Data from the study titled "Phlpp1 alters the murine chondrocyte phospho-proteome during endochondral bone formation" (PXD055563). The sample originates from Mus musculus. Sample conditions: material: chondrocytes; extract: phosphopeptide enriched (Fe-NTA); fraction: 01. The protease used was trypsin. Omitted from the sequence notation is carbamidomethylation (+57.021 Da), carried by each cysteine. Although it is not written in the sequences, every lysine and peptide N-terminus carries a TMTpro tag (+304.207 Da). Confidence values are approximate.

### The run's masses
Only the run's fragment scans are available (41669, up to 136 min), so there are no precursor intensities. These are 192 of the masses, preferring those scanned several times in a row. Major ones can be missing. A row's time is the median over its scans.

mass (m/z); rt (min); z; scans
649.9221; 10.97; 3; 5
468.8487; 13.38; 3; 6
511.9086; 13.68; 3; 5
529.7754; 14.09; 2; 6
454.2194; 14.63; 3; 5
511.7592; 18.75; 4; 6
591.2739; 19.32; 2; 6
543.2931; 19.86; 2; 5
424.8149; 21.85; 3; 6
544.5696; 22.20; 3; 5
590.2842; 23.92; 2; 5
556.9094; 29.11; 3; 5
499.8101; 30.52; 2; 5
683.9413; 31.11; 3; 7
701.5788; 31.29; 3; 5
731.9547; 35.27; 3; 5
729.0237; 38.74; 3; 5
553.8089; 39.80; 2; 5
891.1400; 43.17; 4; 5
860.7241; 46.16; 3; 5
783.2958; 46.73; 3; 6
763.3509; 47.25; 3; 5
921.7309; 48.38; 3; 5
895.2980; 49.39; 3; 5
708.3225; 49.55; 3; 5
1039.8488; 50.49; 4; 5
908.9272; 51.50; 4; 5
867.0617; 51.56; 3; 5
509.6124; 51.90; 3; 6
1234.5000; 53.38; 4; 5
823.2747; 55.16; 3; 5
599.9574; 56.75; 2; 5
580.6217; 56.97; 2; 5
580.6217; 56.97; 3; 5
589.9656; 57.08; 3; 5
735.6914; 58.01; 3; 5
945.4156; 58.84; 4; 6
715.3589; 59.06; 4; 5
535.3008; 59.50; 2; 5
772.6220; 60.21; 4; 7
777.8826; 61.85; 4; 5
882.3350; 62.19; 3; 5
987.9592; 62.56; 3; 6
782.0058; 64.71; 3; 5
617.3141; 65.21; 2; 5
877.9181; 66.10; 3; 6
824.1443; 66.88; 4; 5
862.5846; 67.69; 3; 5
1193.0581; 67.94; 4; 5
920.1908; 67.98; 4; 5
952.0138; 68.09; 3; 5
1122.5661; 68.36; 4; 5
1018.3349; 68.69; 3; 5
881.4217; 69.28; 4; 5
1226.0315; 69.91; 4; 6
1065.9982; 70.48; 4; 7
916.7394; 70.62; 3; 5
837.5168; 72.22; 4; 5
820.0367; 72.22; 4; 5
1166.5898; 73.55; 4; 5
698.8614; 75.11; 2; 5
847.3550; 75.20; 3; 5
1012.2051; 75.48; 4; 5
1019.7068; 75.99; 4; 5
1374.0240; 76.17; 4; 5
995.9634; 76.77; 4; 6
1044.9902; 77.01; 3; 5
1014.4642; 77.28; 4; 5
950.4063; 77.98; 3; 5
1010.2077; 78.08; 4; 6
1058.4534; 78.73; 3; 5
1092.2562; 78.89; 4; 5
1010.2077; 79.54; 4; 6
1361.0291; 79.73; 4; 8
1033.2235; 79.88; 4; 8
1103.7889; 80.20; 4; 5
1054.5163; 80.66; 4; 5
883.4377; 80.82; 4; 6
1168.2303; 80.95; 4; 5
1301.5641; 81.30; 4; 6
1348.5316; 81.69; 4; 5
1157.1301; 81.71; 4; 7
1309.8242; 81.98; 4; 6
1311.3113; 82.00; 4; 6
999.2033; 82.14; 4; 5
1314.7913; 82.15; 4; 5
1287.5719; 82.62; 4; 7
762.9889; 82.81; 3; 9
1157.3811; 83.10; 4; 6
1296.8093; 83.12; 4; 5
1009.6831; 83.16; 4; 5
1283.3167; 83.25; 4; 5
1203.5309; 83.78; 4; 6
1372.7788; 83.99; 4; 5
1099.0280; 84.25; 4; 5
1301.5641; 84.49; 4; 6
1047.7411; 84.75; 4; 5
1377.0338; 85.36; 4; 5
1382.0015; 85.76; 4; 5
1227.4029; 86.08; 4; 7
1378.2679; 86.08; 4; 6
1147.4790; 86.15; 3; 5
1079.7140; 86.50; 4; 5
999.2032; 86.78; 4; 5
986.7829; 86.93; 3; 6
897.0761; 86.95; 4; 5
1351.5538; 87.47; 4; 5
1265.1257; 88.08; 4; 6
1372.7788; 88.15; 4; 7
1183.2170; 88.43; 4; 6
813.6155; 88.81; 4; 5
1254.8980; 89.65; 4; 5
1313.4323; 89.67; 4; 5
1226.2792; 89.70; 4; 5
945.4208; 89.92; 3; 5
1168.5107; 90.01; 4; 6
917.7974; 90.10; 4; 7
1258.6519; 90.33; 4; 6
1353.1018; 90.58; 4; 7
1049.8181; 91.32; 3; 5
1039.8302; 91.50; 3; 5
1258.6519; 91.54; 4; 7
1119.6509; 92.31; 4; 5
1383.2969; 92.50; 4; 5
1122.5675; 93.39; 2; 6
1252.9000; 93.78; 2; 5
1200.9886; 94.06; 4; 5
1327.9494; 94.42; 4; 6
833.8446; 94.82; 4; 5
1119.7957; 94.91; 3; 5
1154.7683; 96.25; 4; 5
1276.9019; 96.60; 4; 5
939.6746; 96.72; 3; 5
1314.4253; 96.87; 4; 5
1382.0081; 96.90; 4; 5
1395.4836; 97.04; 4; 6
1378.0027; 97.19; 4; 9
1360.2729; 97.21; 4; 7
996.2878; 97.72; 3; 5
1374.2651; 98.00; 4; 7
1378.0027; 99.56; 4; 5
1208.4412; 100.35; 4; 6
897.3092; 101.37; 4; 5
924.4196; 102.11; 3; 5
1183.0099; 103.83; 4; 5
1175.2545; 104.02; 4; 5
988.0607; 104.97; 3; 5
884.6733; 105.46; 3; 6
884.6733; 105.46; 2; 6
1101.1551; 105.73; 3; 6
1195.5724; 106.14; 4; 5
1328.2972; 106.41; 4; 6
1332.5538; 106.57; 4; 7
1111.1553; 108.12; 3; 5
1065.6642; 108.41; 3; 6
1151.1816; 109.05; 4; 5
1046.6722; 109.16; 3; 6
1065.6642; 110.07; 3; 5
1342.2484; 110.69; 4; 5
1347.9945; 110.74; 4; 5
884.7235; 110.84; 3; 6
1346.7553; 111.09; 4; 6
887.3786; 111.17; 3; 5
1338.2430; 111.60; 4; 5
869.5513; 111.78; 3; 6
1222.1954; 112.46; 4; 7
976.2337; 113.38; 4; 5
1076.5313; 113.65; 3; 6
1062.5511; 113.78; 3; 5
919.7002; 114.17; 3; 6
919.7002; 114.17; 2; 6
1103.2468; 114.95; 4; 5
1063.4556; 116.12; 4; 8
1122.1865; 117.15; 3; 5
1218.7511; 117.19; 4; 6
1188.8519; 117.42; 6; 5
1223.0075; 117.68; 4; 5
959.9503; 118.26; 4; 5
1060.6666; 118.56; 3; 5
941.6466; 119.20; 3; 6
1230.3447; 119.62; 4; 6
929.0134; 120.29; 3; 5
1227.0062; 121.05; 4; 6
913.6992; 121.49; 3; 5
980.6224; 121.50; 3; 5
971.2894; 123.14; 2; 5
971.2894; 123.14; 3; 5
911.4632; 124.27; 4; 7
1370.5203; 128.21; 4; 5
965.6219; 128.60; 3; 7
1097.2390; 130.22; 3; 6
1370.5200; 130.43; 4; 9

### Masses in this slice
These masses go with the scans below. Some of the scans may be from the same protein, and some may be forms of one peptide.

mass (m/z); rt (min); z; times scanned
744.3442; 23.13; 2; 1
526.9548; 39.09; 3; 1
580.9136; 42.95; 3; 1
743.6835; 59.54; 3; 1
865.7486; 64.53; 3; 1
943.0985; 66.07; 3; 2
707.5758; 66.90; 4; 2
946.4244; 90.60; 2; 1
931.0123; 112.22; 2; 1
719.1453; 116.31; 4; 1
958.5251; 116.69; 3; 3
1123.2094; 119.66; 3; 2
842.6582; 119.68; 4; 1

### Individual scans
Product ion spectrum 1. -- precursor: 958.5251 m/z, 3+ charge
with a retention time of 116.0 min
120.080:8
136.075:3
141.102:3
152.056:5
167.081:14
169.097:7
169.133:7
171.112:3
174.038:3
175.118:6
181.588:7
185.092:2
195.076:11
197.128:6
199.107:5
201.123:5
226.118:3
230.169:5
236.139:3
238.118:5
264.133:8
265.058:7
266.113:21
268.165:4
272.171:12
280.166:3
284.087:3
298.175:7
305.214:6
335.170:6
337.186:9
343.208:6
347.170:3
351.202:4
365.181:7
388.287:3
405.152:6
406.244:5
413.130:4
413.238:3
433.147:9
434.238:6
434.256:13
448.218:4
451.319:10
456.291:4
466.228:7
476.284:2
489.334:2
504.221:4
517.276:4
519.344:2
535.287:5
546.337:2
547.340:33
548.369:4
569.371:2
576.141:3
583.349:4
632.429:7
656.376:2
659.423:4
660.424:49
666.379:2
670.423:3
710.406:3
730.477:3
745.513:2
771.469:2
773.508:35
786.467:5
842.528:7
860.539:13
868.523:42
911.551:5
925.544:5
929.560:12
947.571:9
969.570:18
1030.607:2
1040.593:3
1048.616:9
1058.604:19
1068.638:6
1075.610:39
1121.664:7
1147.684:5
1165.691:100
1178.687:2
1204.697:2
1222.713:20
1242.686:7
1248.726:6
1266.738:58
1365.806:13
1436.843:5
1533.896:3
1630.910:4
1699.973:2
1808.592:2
Candidates, best first:
  ELILSSEPS(+79.97)PAVTPVTPTTLIAPR | 0.95
From: Sorting nexin-2 (Snx2, Q9CWK8)
Explained peaks:
175.118	y1
272.171	y2
343.208	y3
456.291	y4
569.371	y5
670.423	y6
771.469	y7
868.523	y8
969.570	y9
1068.638	y10
1165.691	y11
583.349	y11++
1266.738	y12
1365.806	y13
1436.843	y14
1533.896	y15
434.256	b1
547.340	b2
660.424	b3
773.508	b4
860.539	b5
947.571	b6
476.284	y9-H2O++
1147.684	y11-H2O
1248.726	y12-H2O
710.406	y14-NH3++
1699.973	y17-H3PO4
842.528	b5-H2O
929.560	b6-H2O
1058.604	b7-H2O
1242.686	b9-H3PO4
519.344	a2
632.429	a3
745.513	a4
141.102	internal-PA-CO
169.097	internal-PA
169.133	internal-PV-CO
171.112	internal-AV
197.128	internal-PV
199.107	internal-TP
201.123	internal-LS
265.058	internal-PS(+79.97)
268.165	internal-PAV
280.166	internal-VTP-H2O
298.175	internal-VTP
413.238	internal-PTTL
433.147	internal-PS(+79.97)PA
305.214	cleaved tag

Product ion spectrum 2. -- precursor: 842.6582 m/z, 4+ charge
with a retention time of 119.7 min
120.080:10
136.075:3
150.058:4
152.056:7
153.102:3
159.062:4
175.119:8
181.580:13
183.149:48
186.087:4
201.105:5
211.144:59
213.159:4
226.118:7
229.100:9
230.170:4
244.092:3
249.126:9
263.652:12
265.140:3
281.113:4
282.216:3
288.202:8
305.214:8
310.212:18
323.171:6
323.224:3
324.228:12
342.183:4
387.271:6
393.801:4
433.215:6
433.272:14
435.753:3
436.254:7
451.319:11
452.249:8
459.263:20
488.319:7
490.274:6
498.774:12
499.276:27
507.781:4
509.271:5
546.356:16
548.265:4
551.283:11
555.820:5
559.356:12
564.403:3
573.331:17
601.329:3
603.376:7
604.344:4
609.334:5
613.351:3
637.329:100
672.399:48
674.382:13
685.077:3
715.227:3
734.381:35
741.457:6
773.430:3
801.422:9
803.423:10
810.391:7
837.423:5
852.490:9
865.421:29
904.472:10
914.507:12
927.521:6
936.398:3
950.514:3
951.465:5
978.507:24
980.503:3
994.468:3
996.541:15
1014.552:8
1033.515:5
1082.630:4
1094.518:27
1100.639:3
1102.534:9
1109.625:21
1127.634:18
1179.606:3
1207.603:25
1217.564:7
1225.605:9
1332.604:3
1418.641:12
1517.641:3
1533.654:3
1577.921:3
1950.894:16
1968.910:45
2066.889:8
Candidates, best first:
  M(+15.99)GQPMLPILPPQLDSNDS(+79.97)ETEDATVLR | 0.95
From: FK506-binding protein 15 (Fkbp15, Q6P9Q6)
Explained peaks:
175.119	y1
288.202	y2
387.271	y3
488.319	y4
559.356	y5
674.382	y6
803.423	y7
904.472	y8
1033.515	y9
2066.889	y18
452.249	b1
509.271	b2
637.329	b3
734.381	b4
865.421	b5
978.507	b6
1102.534	y10-H3PO4
1217.564	y11-H3PO4
1418.641	y13-H3PO4
1533.654	y14-H3PO4
1968.910	y18-H3PO4
573.331	b3-CH4SO
801.422	b5-CH4SO
914.507	b6-CH4SO
609.334	a3
837.423	a5
950.514	a6
323.171	internal-PPQ
324.228	internal-LPI
342.183	internal-PML
436.254	internal-LPPQ
551.283	internal-PPQLD
305.214	cleaved tag

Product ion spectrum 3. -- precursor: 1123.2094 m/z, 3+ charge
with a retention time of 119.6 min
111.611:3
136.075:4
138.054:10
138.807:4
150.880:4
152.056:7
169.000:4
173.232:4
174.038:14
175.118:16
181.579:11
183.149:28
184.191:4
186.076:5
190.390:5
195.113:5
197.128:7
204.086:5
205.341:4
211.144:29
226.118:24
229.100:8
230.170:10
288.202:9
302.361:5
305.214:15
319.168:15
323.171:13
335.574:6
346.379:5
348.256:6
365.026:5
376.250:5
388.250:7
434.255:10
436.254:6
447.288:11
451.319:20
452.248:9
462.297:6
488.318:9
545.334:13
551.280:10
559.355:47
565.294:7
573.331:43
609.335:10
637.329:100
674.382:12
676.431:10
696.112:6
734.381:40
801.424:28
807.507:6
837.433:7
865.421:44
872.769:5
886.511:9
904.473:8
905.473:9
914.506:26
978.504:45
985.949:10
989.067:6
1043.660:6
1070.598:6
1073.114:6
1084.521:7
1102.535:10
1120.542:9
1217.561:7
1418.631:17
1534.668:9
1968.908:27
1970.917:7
Same neutral mass as scan 2, at another charge and at about the same time. The peaks in common include scan 2's b5, b6, y1, y2, y4, y5, y6 and y8.
Candidates, best first:
  M(+15.99)GQPMLPILPPQLDSNDS(+79.97)ETEDATVLR | 0.55
  M(+15.99)GQPMLPILPPQLDS(+79.97)NDSETEDATVLR | 0.45
From: FK506-binding protein 15 (Fkbp15, Q6P9Q6)
Explained peaks (top candidate):
175.118	y1
288.202	y2
488.318	y4
559.355	y5
674.382	y6
904.473	y8
452.248	b1
637.329	b3
734.381	b4
865.421	b5
978.504	b6
1102.535	y10-H3PO4
1217.561	y11-H3PO4
1418.631	y13-H3PO4
1968.908	y18-H3PO4
573.331	b3-CH4SO
801.424	b5-CH4SO
914.506	b6-CH4SO
609.335	a3
183.149	internal-LP-CO
195.113	internal-PP
211.144	internal-LP
226.118	internal-QP
229.100	internal-PM
323.171	internal-PPQ
436.254	internal-LPPQ
551.280	internal-PPQLD
305.214	cleaved tag
905.473	y8 iso1

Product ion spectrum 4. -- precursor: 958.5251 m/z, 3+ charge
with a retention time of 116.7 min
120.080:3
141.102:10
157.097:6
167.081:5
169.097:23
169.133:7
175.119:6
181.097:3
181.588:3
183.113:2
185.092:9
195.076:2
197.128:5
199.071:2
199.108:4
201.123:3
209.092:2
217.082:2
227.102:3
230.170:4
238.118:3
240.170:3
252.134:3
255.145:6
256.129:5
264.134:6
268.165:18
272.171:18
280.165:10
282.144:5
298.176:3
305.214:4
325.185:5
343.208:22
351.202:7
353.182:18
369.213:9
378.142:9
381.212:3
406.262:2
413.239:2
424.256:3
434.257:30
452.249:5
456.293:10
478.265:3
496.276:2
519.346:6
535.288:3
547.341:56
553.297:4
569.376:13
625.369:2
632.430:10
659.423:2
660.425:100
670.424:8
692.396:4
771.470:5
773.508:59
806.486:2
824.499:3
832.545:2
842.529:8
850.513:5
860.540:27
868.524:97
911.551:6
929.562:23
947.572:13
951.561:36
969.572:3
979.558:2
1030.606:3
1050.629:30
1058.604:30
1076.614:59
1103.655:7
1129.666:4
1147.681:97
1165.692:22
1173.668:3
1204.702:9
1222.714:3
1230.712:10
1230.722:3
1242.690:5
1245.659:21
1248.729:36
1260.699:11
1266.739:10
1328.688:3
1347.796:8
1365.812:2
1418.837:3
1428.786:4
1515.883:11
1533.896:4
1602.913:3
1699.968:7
Same precursor as scan 1. A modification may sit on another residue here, which would move the fragments between the two sites. Recurring here: that scan's y1, y2, y3, y4, y5, y6, y7 and y8.
Candidates, best first:
  ELILSSEPSPAVTPVT(+79.97)PTTLIAPR | 0.99
From: Sorting nexin-2 (Snx2, Q9CWK8)
Explained peaks:
175.119	y1
272.171	y2
343.208	y3
456.293	y4
569.376	y5
670.424	y6
771.470	y7
868.524	y8
1245.659	y11
434.257	b1
547.341	b2
660.425	b3
773.508	b4
860.540	b5
947.572	b6
1076.614	b7
1173.668	b8
1260.699	b9
1428.786	b11
255.145	y2-NH3
850.513	y8-H2O
951.561	y9-H3PO4
1050.629	y10-H3PO4
1147.681	y11-H3PO4
1248.729	y12-H3PO4
1328.688	y12-H2O
1347.796	y13-H3PO4
1418.837	y14-H3PO4
1515.883	y15-H3PO4
1602.913	y16-H3PO4
1699.968	y17-H3PO4
842.529	b5-H2O
929.562	b6-H2O
1058.604	b7-H2O
1242.690	b9-H2O
406.262	a1
519.346	a2
632.430	a3
832.545	a5
141.102	internal-PA-CO
157.097	internal-PS-CO
167.081	internal-PS-H2O
169.097	internal-PA
169.133	internal-PV-CO
181.097	internal-TP-H2O
183.113	internal-LS-H2O
185.092	internal-PS
197.128	internal-PV
199.071	internal-SE-H2O
199.108	internal-TP
201.123	internal-LS
209.092	internal-EP-H2O
217.082	internal-SE
227.102	internal-EP
238.118	internal-SPA-H2O
256.129	internal-SPA
264.134	internal-PSP-H2O
268.165	internal-PAV
280.165	internal-VTP-H2O
282.144	internal-PSP
298.176	internal-VTP
353.182	internal-PSPA
369.213	internal-PAVT
378.142	internal-PVT(+79.97)
413.239	internal-PTTL
452.249	internal-PSPAV
553.297	internal-PSPAVT
305.214	cleaved tag

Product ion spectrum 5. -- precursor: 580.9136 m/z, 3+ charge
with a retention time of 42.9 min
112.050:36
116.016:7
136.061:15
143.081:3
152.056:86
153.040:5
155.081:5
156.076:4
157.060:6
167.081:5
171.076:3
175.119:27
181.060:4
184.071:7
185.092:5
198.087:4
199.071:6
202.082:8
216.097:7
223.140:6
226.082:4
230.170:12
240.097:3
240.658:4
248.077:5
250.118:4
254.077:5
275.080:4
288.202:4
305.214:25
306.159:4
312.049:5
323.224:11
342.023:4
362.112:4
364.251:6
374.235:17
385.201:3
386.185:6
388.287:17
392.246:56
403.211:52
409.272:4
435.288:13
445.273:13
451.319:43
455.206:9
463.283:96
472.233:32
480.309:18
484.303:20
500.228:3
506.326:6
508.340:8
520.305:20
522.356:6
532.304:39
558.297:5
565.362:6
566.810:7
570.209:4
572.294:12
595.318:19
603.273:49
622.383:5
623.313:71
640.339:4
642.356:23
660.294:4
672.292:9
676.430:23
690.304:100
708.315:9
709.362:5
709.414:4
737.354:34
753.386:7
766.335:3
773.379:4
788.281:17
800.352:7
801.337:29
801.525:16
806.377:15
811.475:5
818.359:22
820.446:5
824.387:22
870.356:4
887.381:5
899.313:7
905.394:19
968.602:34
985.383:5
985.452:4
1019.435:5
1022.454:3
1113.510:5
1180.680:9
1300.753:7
Candidates, best first:
  SACNSQSMS(+79.97)PMR selected as M+1 | 0.99
From: Growth factor receptor-bound protein 14 (Grb14, Q9JLM9)
Explained peaks:
175.119	y1
306.159	y2
403.211	y3
570.209	y4
788.281	y6
392.246	b1
463.283	b2
623.313	b3
737.354	b4
824.387	b5
385.201	y3-H2O
386.185	y3-NH3
472.233	y4-H3PO4
603.273	y5-H3PO4
690.304	y6-H3PO4
818.359	y7-H3PO4
899.313	y7-NH3
905.394	y8-H3PO4
1019.435	y9-H3PO4
445.273	b2-H2O
806.377	b5-H2O
1022.454	b7-NH3
364.251	a1
435.288	a2
595.318	a3
709.362	a4
184.071	internal-NS-H2O
198.087	internal-SQ-H2O
202.082	internal-NS
216.097	internal-SQ
275.080	internal-CN
362.112	internal-CNS
305.214	cleaved tag

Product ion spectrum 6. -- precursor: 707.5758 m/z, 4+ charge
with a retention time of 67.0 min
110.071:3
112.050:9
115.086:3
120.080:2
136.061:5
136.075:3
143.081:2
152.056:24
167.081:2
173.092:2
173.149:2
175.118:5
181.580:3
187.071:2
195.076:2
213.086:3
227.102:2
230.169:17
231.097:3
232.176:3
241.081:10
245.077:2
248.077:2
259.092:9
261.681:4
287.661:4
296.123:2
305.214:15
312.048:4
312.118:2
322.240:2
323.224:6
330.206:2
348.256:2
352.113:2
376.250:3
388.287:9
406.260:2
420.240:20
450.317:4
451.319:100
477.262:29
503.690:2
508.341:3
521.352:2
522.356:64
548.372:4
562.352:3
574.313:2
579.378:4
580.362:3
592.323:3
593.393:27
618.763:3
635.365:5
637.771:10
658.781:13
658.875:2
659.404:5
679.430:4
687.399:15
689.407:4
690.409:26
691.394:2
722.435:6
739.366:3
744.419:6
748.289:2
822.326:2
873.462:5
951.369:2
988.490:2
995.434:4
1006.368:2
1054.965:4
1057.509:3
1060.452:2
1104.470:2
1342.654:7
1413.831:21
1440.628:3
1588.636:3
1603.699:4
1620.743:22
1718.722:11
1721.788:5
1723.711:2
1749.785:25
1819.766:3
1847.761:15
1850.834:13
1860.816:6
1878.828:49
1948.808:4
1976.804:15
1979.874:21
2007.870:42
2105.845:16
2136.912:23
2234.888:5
Candidates, best first:
  DGPLGEDS(+79.97)ERYDEEEEAAK | 0.99
From: Glycogen [starch] synthase, muscle (Gys1, Q9Z1E4)
Explained peaks:
451.319	y1
522.356	y2
261.681	y2++
593.393	y3
722.435	y4
420.240	b1
477.262	b2
574.313	b3
687.399	b4
744.419	b5
873.462	b6
988.490	b7
1440.628	b10
1603.699	b11
1718.722	b12
1847.761	b13
1976.804	b14
2105.845	b15
2234.888	b16
1057.509	b8-H3PO4
1342.654	b10-H3PO4
1620.743	b12-H3PO4
1749.785	b13-H3PO4
1878.828	b14-H3PO4
2007.870	b15-H3PO4
2136.912	b16-H3PO4
1104.470	b17-H3PO4++
659.404	a4
1819.766	a13
1948.808	a14
115.086	internal-AA-CO
143.081	internal-AA
187.071	internal-GE
231.097	internal-EE-CO
241.081	internal-EE-H2O
245.077	internal-ED
259.092	internal-EE
136.075	immonium Y
305.214	cleaved tag

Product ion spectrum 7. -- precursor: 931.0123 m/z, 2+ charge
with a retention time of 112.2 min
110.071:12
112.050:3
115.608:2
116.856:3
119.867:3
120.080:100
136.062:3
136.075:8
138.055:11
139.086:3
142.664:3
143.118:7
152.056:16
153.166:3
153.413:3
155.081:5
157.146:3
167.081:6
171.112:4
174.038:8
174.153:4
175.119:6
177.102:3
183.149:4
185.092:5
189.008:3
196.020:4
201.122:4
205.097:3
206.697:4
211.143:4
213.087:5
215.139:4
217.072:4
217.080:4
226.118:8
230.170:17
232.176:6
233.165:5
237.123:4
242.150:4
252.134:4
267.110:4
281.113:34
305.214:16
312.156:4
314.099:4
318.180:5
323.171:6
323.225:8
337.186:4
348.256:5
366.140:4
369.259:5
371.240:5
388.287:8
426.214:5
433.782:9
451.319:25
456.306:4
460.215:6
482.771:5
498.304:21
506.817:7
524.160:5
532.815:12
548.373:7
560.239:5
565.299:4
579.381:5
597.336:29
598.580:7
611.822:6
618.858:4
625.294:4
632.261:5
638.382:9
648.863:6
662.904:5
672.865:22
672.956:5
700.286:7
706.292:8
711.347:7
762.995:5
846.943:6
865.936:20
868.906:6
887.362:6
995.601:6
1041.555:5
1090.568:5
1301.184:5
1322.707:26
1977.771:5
Candidates, best first: none found

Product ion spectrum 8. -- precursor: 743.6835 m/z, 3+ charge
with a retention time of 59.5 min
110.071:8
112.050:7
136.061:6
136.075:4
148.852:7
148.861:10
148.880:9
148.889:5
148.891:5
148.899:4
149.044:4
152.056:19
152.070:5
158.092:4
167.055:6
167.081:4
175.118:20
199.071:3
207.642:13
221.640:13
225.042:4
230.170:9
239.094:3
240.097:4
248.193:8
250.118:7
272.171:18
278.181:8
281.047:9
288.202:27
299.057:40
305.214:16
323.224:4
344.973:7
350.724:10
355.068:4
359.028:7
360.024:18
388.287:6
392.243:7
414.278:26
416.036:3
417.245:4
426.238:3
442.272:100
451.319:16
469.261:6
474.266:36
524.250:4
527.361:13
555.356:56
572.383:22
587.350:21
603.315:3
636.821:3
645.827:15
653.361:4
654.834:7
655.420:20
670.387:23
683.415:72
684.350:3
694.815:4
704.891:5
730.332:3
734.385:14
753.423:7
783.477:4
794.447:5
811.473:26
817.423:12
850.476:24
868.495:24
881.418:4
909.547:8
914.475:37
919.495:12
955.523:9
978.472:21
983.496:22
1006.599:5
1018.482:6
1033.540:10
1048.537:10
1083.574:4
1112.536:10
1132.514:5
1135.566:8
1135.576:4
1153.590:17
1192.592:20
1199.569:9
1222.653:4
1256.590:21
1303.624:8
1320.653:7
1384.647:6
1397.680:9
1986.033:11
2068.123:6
Candidates, best first:
  HLQQGSES(+79.97)PM(+15.99)M(+15.99)IGELR | 0.95
  HLQQGS(+79.97)ESPM(+15.99)M(+15.99)IGELR | 0.05
From: Ubiquitin carboxyl-terminal hydrolase 24 (Usp24, B1AY13)
Explained peaks (top candidate):
175.118	y1
288.202	y2
417.245	y3
474.266	y4
587.350	y5
734.385	y6
881.418	y7
978.472	y8
442.272	b1
221.640	b1++
555.356	b2
278.181	b2++
683.415	b3
811.473	b4
868.495	b5
955.523	b6
158.092	y1-NH3
670.387	y6-CH4SO
817.423	y7-CH4SO
914.475	y8-CH4SO
524.250	y9-H3PO4++
794.447	b4-NH3
850.476	b5-H2O
426.238	b5-NH3++
469.261	b6-H2O++
1153.590	b8-H3PO4
1397.680	b10-H3PO4
414.278	a1
527.361	a2
655.420	a3
783.477	a4
110.071	immonium H
305.214	cleaved tag

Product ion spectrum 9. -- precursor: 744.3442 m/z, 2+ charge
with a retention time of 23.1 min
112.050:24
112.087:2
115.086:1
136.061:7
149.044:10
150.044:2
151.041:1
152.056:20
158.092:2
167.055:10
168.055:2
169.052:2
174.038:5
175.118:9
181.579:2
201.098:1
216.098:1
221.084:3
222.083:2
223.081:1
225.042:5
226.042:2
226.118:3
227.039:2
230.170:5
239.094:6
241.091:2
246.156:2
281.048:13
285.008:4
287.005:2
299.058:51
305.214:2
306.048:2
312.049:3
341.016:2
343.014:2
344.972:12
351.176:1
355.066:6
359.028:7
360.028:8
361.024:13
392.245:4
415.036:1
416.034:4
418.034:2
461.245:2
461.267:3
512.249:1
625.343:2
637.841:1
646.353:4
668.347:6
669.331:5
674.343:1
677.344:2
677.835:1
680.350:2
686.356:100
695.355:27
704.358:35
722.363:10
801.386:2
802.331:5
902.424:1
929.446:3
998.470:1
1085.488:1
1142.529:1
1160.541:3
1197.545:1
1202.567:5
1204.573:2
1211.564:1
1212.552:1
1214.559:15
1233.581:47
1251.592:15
Candidates, best first:
  SS(+79.97)QDPQSQAR | 0.95
From: LEK1 (Cenpf, Q155P7)
Explained peaks:
175.118	y1
246.156	y2
461.245	y4
686.356	y6
801.386	y7
929.446	y8
392.245	b1
802.331	b4
158.092	y1-NH3
668.347	y6-H2O
669.331	y6-NH3
998.470	y9-H3PO4
461.267	b2-H3PO4
704.358	b4-H3PO4
695.355	prec-H3PO4++
512.249	internal-PQSQA
112.087	immonium R-NH3
305.214	cleaved tag

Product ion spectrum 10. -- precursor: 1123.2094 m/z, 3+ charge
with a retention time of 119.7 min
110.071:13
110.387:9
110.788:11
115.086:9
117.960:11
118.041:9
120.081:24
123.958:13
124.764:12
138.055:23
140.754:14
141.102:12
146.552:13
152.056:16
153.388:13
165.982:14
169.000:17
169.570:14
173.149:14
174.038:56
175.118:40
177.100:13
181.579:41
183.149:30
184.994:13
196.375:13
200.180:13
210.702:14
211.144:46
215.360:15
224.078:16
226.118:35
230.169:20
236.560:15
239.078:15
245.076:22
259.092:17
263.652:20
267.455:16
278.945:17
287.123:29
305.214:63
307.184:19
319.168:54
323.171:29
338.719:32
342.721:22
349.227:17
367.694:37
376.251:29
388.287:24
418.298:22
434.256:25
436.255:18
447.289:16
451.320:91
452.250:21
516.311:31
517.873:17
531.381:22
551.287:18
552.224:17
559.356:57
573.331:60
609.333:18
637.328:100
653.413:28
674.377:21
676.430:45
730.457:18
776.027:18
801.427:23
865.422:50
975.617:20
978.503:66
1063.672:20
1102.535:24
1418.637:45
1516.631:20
Candidates, best first:
  M(+15.99)GQPMLPILPPQLDSNDS(+79.97)ETEDATVLR | 0.50
  M(+15.99)GQPMLPILPPQLDSNDSET(+79.97)EDATVLR | 0.40
From: FK506-binding protein 15 (Fkbp15, Q6P9Q6)
Explained peaks (top candidate):
175.118	y1
559.356	y5
674.377	y6
452.250	b1
637.328	b3
865.422	b5
978.503	b6
1102.535	y10-H3PO4
1418.637	y13-H3PO4
573.331	b3-CH4SO
801.427	b5-CH4SO
609.333	a3
323.171	internal-PPQ
436.255	internal-LPPQ
305.214	cleaved tag

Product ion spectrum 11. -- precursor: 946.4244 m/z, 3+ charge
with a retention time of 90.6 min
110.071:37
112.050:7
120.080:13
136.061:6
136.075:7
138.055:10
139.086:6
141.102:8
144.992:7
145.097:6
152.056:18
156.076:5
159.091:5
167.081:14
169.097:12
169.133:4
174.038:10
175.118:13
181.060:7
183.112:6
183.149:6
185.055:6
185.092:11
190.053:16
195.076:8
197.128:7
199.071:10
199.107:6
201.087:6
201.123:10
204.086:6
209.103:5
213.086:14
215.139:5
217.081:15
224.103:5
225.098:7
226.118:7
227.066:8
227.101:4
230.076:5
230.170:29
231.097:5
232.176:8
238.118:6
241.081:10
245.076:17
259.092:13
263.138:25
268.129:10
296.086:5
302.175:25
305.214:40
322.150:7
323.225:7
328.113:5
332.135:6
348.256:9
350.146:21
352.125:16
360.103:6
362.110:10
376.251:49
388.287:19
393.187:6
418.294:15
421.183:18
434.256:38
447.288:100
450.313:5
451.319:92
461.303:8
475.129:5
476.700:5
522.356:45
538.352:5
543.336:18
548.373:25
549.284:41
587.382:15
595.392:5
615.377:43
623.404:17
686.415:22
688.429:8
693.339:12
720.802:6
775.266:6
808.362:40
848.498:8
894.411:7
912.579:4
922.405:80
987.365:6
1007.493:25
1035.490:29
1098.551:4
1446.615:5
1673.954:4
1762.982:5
Candidates, best first: unknown

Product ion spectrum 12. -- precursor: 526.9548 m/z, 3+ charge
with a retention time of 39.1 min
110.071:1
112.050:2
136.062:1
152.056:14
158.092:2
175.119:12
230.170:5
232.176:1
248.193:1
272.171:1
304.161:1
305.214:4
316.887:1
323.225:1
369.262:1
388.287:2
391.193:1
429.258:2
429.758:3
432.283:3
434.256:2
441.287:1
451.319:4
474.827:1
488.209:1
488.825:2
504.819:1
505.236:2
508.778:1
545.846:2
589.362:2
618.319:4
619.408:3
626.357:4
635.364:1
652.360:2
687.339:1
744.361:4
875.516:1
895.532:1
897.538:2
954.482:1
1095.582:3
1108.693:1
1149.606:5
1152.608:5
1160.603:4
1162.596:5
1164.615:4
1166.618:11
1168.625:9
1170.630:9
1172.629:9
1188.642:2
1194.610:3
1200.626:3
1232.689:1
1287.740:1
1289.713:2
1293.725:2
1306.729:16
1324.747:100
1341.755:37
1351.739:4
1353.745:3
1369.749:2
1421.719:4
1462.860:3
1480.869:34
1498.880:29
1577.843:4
Candidates, best first:
  KGS(+79.97)INSER | 0.90
From: LEK1 (Cenpf, Q155P7)
Explained peaks:
175.119	y1
304.161	y2
391.193	y3
505.236	y4
618.319	y5
369.262	b1++
158.092	y1-NH3
488.209	y4-NH3
687.339	y6-H3PO4
744.361	y7-H3PO4
432.283	b3-H3PO4++
488.825	b4-H3PO4++
545.846	b5-H3PO4++
589.362	b6-H3PO4++
305.214	cleaved tag

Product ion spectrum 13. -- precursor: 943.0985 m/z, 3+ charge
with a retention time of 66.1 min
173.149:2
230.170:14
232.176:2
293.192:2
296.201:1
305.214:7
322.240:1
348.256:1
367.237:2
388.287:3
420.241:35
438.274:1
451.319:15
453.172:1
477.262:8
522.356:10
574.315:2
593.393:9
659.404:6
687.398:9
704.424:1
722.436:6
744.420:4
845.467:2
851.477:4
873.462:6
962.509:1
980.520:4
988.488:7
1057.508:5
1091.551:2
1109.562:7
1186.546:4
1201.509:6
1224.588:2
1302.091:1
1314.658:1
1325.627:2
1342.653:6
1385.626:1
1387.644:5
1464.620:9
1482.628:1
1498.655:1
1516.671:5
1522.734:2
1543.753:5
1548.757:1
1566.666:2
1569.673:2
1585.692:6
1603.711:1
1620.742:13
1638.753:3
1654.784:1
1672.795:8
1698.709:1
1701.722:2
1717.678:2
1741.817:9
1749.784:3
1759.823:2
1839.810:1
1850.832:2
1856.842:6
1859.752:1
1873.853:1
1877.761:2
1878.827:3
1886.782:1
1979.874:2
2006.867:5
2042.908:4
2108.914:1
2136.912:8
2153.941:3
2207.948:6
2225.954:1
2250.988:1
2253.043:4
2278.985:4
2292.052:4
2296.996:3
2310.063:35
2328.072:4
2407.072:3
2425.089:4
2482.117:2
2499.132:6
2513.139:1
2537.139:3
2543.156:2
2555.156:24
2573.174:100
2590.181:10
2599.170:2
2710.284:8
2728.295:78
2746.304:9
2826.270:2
The same neutral mass as scan 6, at another charge. Shared peaks include that scan's b4, b5, b6, b7, y1, y2, y3 and y4.
Candidates, best first:
  DGPLGEDS(+79.97)ERYDEEEEAAK | 0.99
From: Glycogen [starch] synthase, muscle (Gys1, Q9Z1E4)
Explained peaks:
451.319	y1
522.356	y2
593.393	y3
722.436	y4
851.477	y5
980.520	y6
1109.562	y7
1224.588	y8
1387.644	y9
1543.753	y10
1672.795	y11
420.241	b1
477.262	b2
574.315	b3
687.398	b4
744.420	b5
873.462	b6
988.488	b7
704.424	y4-H2O
962.509	y6-H2O
1091.551	y7-H2O
1654.784	y11-H2O
1741.817	y12-H3PO4
1856.842	y13-H3PO4
2042.908	y15-H3PO4
2253.043	y17-H3PO4
2310.063	y18-H3PO4
1057.508	b8-H3PO4
1186.546	b9-H3PO4
1342.653	b10-H3PO4
1585.692	b11-H2O
1620.742	b12-H3PO4
1749.784	b13-H3PO4
1878.827	b14-H3PO4
2136.912	b16-H3PO4
2207.948	b17-H3PO4
2278.985	b18-H3PO4
659.404	a4
845.467	a6
305.214	cleaved tag

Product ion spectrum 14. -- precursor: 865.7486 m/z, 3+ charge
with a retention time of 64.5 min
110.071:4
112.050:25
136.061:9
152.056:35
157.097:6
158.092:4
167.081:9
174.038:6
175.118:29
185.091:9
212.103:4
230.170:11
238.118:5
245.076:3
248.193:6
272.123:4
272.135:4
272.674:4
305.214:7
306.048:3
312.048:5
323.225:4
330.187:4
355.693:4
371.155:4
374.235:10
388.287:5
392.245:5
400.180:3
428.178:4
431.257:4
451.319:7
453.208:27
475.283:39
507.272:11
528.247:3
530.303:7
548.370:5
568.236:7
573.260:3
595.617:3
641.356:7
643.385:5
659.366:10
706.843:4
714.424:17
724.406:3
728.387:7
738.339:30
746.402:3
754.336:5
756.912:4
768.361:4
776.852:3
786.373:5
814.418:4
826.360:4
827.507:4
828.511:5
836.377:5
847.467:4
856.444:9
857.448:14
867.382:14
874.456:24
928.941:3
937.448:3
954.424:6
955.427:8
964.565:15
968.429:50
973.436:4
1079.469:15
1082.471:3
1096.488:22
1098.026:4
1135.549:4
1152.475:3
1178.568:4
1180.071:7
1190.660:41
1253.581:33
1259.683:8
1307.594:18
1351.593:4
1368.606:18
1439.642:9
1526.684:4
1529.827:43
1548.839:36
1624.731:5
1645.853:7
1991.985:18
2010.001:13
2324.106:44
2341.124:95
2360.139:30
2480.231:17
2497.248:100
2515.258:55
Candidates, best first:
  SDCSVDGGRS(+79.97)PEHIAILQNR | 0.99
From: LEK1 (Cenpf, Q155P7)
Explained peaks:
175.118	y1
530.303	y4
643.385	y5
714.424	y6
827.507	y7
964.565	y8
1190.660	y10
392.245	b1
507.272	b2
754.336	b4
968.429	b6
1082.471	b8
158.092	y1-NH3
272.135	y2-NH3
1259.683	y11-H3PO4
1529.827	y14-H3PO4
1307.594	b10-H3PO4
272.123	internal-VDG
110.071	immonium H
305.214	cleaved tag

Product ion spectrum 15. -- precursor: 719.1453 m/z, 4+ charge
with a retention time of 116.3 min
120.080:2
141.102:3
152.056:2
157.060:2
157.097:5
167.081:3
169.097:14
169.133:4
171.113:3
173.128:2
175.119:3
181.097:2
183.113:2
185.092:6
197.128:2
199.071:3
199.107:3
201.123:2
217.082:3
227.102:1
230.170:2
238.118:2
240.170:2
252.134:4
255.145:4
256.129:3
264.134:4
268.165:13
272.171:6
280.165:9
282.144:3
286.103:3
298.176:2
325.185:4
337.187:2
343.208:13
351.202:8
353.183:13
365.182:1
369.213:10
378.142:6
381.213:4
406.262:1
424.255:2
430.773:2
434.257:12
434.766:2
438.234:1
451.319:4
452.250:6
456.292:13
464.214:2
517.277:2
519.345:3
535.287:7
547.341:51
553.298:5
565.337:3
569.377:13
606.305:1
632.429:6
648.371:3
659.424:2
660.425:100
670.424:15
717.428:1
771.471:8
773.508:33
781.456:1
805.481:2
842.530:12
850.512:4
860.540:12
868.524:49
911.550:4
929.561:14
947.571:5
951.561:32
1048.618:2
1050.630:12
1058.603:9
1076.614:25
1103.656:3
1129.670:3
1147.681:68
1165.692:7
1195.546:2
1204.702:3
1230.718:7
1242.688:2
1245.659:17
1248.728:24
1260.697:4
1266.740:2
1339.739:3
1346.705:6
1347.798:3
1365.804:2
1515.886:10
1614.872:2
Same neutral mass as scan 1, in a different charge state and at about the same time. A modification may sit on another residue here, which would move the fragments between the two sites. The peaks in common include scan 1's y1, y2, y3, y4, y5, y6, y7 and y8.
Candidates, best first:
  ELILSSEPSPAVTPVT(+79.97)PTTLIAPR | 0.99
From: Sorting nexin-2 (Snx2, Q9CWK8)
Explained peaks:
175.119	y1
272.171	y2
343.208	y3
456.292	y4
569.377	y5
670.424	y6
771.471	y7
868.524	y8
434.766	y8++
1245.659	y11
1346.705	y12
434.257	b1
547.341	b2
660.425	b3
773.508	b4
860.540	b5
947.571	b6
1076.614	b7
1260.697	b9
255.145	y2-NH3
850.512	y8-H2O
951.561	y9-H3PO4
1050.630	y10-H3PO4
1147.681	y11-H3PO4
1248.728	y12-H3PO4
1347.798	y13-H3PO4
1515.886	y15-H3PO4
842.530	b5-H2O
929.561	b6-H2O
1058.603	b7-H2O
1242.688	b9-H2O
1339.739	b10-H2O
406.262	a1
519.345	a2
632.429	a3
1048.618	a7
141.102	internal-PA-CO
157.097	internal-PS-CO
167.081	internal-PS-H2O
169.097	internal-PA
169.133	internal-PV-CO
171.113	internal-AV
173.128	internal-LS-CO
181.097	internal-TP-H2O
183.113	internal-LS-H2O
185.092	internal-PS
197.128	internal-PV
199.071	internal-SE-H2O
199.107	internal-TP
201.123	internal-LS
217.082	internal-SE
227.102	internal-EP
238.118	internal-SPA-H2O
256.129	internal-SPA
264.134	internal-PSP-H2O
268.165	internal-PAV
280.165	internal-VTP-H2O
282.144	internal-PSP
298.176	internal-VTP
353.183	internal-PSPA
369.213	internal-PAVT
378.142	internal-PVT(+79.97)
452.250	internal-PSPAV
553.298	internal-PSPAVT
565.337	internal-PAVTPV

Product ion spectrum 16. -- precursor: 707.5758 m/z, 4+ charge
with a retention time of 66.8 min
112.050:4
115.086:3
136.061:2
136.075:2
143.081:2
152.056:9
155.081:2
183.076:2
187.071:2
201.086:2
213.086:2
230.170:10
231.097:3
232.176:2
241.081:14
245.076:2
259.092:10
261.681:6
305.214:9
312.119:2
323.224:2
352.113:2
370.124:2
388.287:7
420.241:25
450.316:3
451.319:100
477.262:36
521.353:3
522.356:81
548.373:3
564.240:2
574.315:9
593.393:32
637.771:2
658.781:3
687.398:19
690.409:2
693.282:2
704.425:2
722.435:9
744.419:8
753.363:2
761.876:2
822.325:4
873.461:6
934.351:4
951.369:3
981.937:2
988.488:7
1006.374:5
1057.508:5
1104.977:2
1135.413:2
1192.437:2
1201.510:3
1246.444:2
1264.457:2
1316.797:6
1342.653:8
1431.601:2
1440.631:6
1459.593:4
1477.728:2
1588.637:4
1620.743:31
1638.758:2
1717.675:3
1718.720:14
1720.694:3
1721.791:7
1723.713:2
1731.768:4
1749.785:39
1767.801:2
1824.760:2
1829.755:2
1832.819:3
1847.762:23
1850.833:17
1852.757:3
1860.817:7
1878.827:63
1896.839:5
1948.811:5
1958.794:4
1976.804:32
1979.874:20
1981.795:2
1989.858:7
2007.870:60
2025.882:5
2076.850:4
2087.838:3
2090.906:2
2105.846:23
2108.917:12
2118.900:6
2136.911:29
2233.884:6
The same precursor as scan 6 and at about the same time. The peaks in common include that scan's b13, b14, b15, y1, y2, y2++, y3 and y4.
Candidates, best first:
  DGPLGEDS(+79.97)ERYDEEEEAAK | 0.99
From: Glycogen [starch] synthase, muscle (Gys1, Q9Z1E4)
Explained peaks:
451.319	y1
522.356	y2
261.681	y2++
593.393	y3
722.435	y4
420.241	b1
477.262	b2
574.315	b3
687.398	b4
744.419	b5
873.461	b6
988.488	b7
1440.631	b10
1718.720	b12
1847.762	b13
1976.804	b14
2105.846	b15
704.425	y4-H2O
1057.508	b8-H3PO4
1342.653	b10-H3PO4
753.363	b11-H3PO4++
1620.743	b12-H3PO4
1749.785	b13-H3PO4
1829.755	b13-H2O
1878.827	b14-H3PO4
1958.794	b14-H2O
2007.870	b15-H3PO4
2087.838	b15-H2O
2136.911	b16-H3PO4
1948.811	a14
115.086	internal-AA-CO
143.081	internal-AA
155.081	internal-GP
183.076	internal-EA-H2O
187.071	internal-GE
201.086	internal-EA
231.097	internal-EE-CO
241.081	internal-EE-H2O
245.076	internal-ED
259.092	internal-EE
564.240	internal-ERYD
136.075	immonium Y
305.214	cleaved tag

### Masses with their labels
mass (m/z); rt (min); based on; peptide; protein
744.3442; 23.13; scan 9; SS(+79.97)QDPQSQAR; Cenpf
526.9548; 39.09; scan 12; KGS(+79.97)INSER; Cenpf
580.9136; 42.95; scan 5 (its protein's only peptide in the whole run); SACNSQSMS(+79.97)PMR selected as M+1; Grb14 (rests on one peptide)
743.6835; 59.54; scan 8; HLQQGSES(+79.97)PM(+15.99)M(+15.99)IGELR (site uncertain); Usp24
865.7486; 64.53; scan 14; SDCSVDGGRS(+79.97)PEHIAILQNR; Cenpf
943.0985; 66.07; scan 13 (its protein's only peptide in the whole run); DGPLGEDS(+79.97)ERYDEEEEAAK; Gys1 (rests on one peptide)
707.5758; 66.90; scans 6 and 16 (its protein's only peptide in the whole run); DGPLGEDS(+79.97)ERYDEEEEAAK; Gys1 (rests on one peptide)
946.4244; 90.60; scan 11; unknown; -
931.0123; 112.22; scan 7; unknown; -
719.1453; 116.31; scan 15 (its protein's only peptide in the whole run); ELILSSEPSPAVTPVT(+79.97)PTTLIAPR; Snx2 (rests on one peptide)
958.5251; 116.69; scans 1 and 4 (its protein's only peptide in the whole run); ELILSSEPSPAVTPVT(+79.97)PTTLIAPR; Snx2 (rests on one peptide)
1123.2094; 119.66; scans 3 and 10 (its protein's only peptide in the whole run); M(+15.99)GQPMLPILPPQLDSNDS(+79.97)ETEDATVLR (site uncertain); Fkbp15 (rests on one peptide)
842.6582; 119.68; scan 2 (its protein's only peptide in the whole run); M(+15.99)GQPMLPILPPQLDSNDS(+79.97)ETEDATVLR; Fkbp15 (rests on one peptide)

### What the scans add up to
- Scans 9, 12 and 14: 3 peptides of LEK1 (Cenpf, Q155P7). These scans cover residues 810-837 and 1254-1263 of its 2997 residues.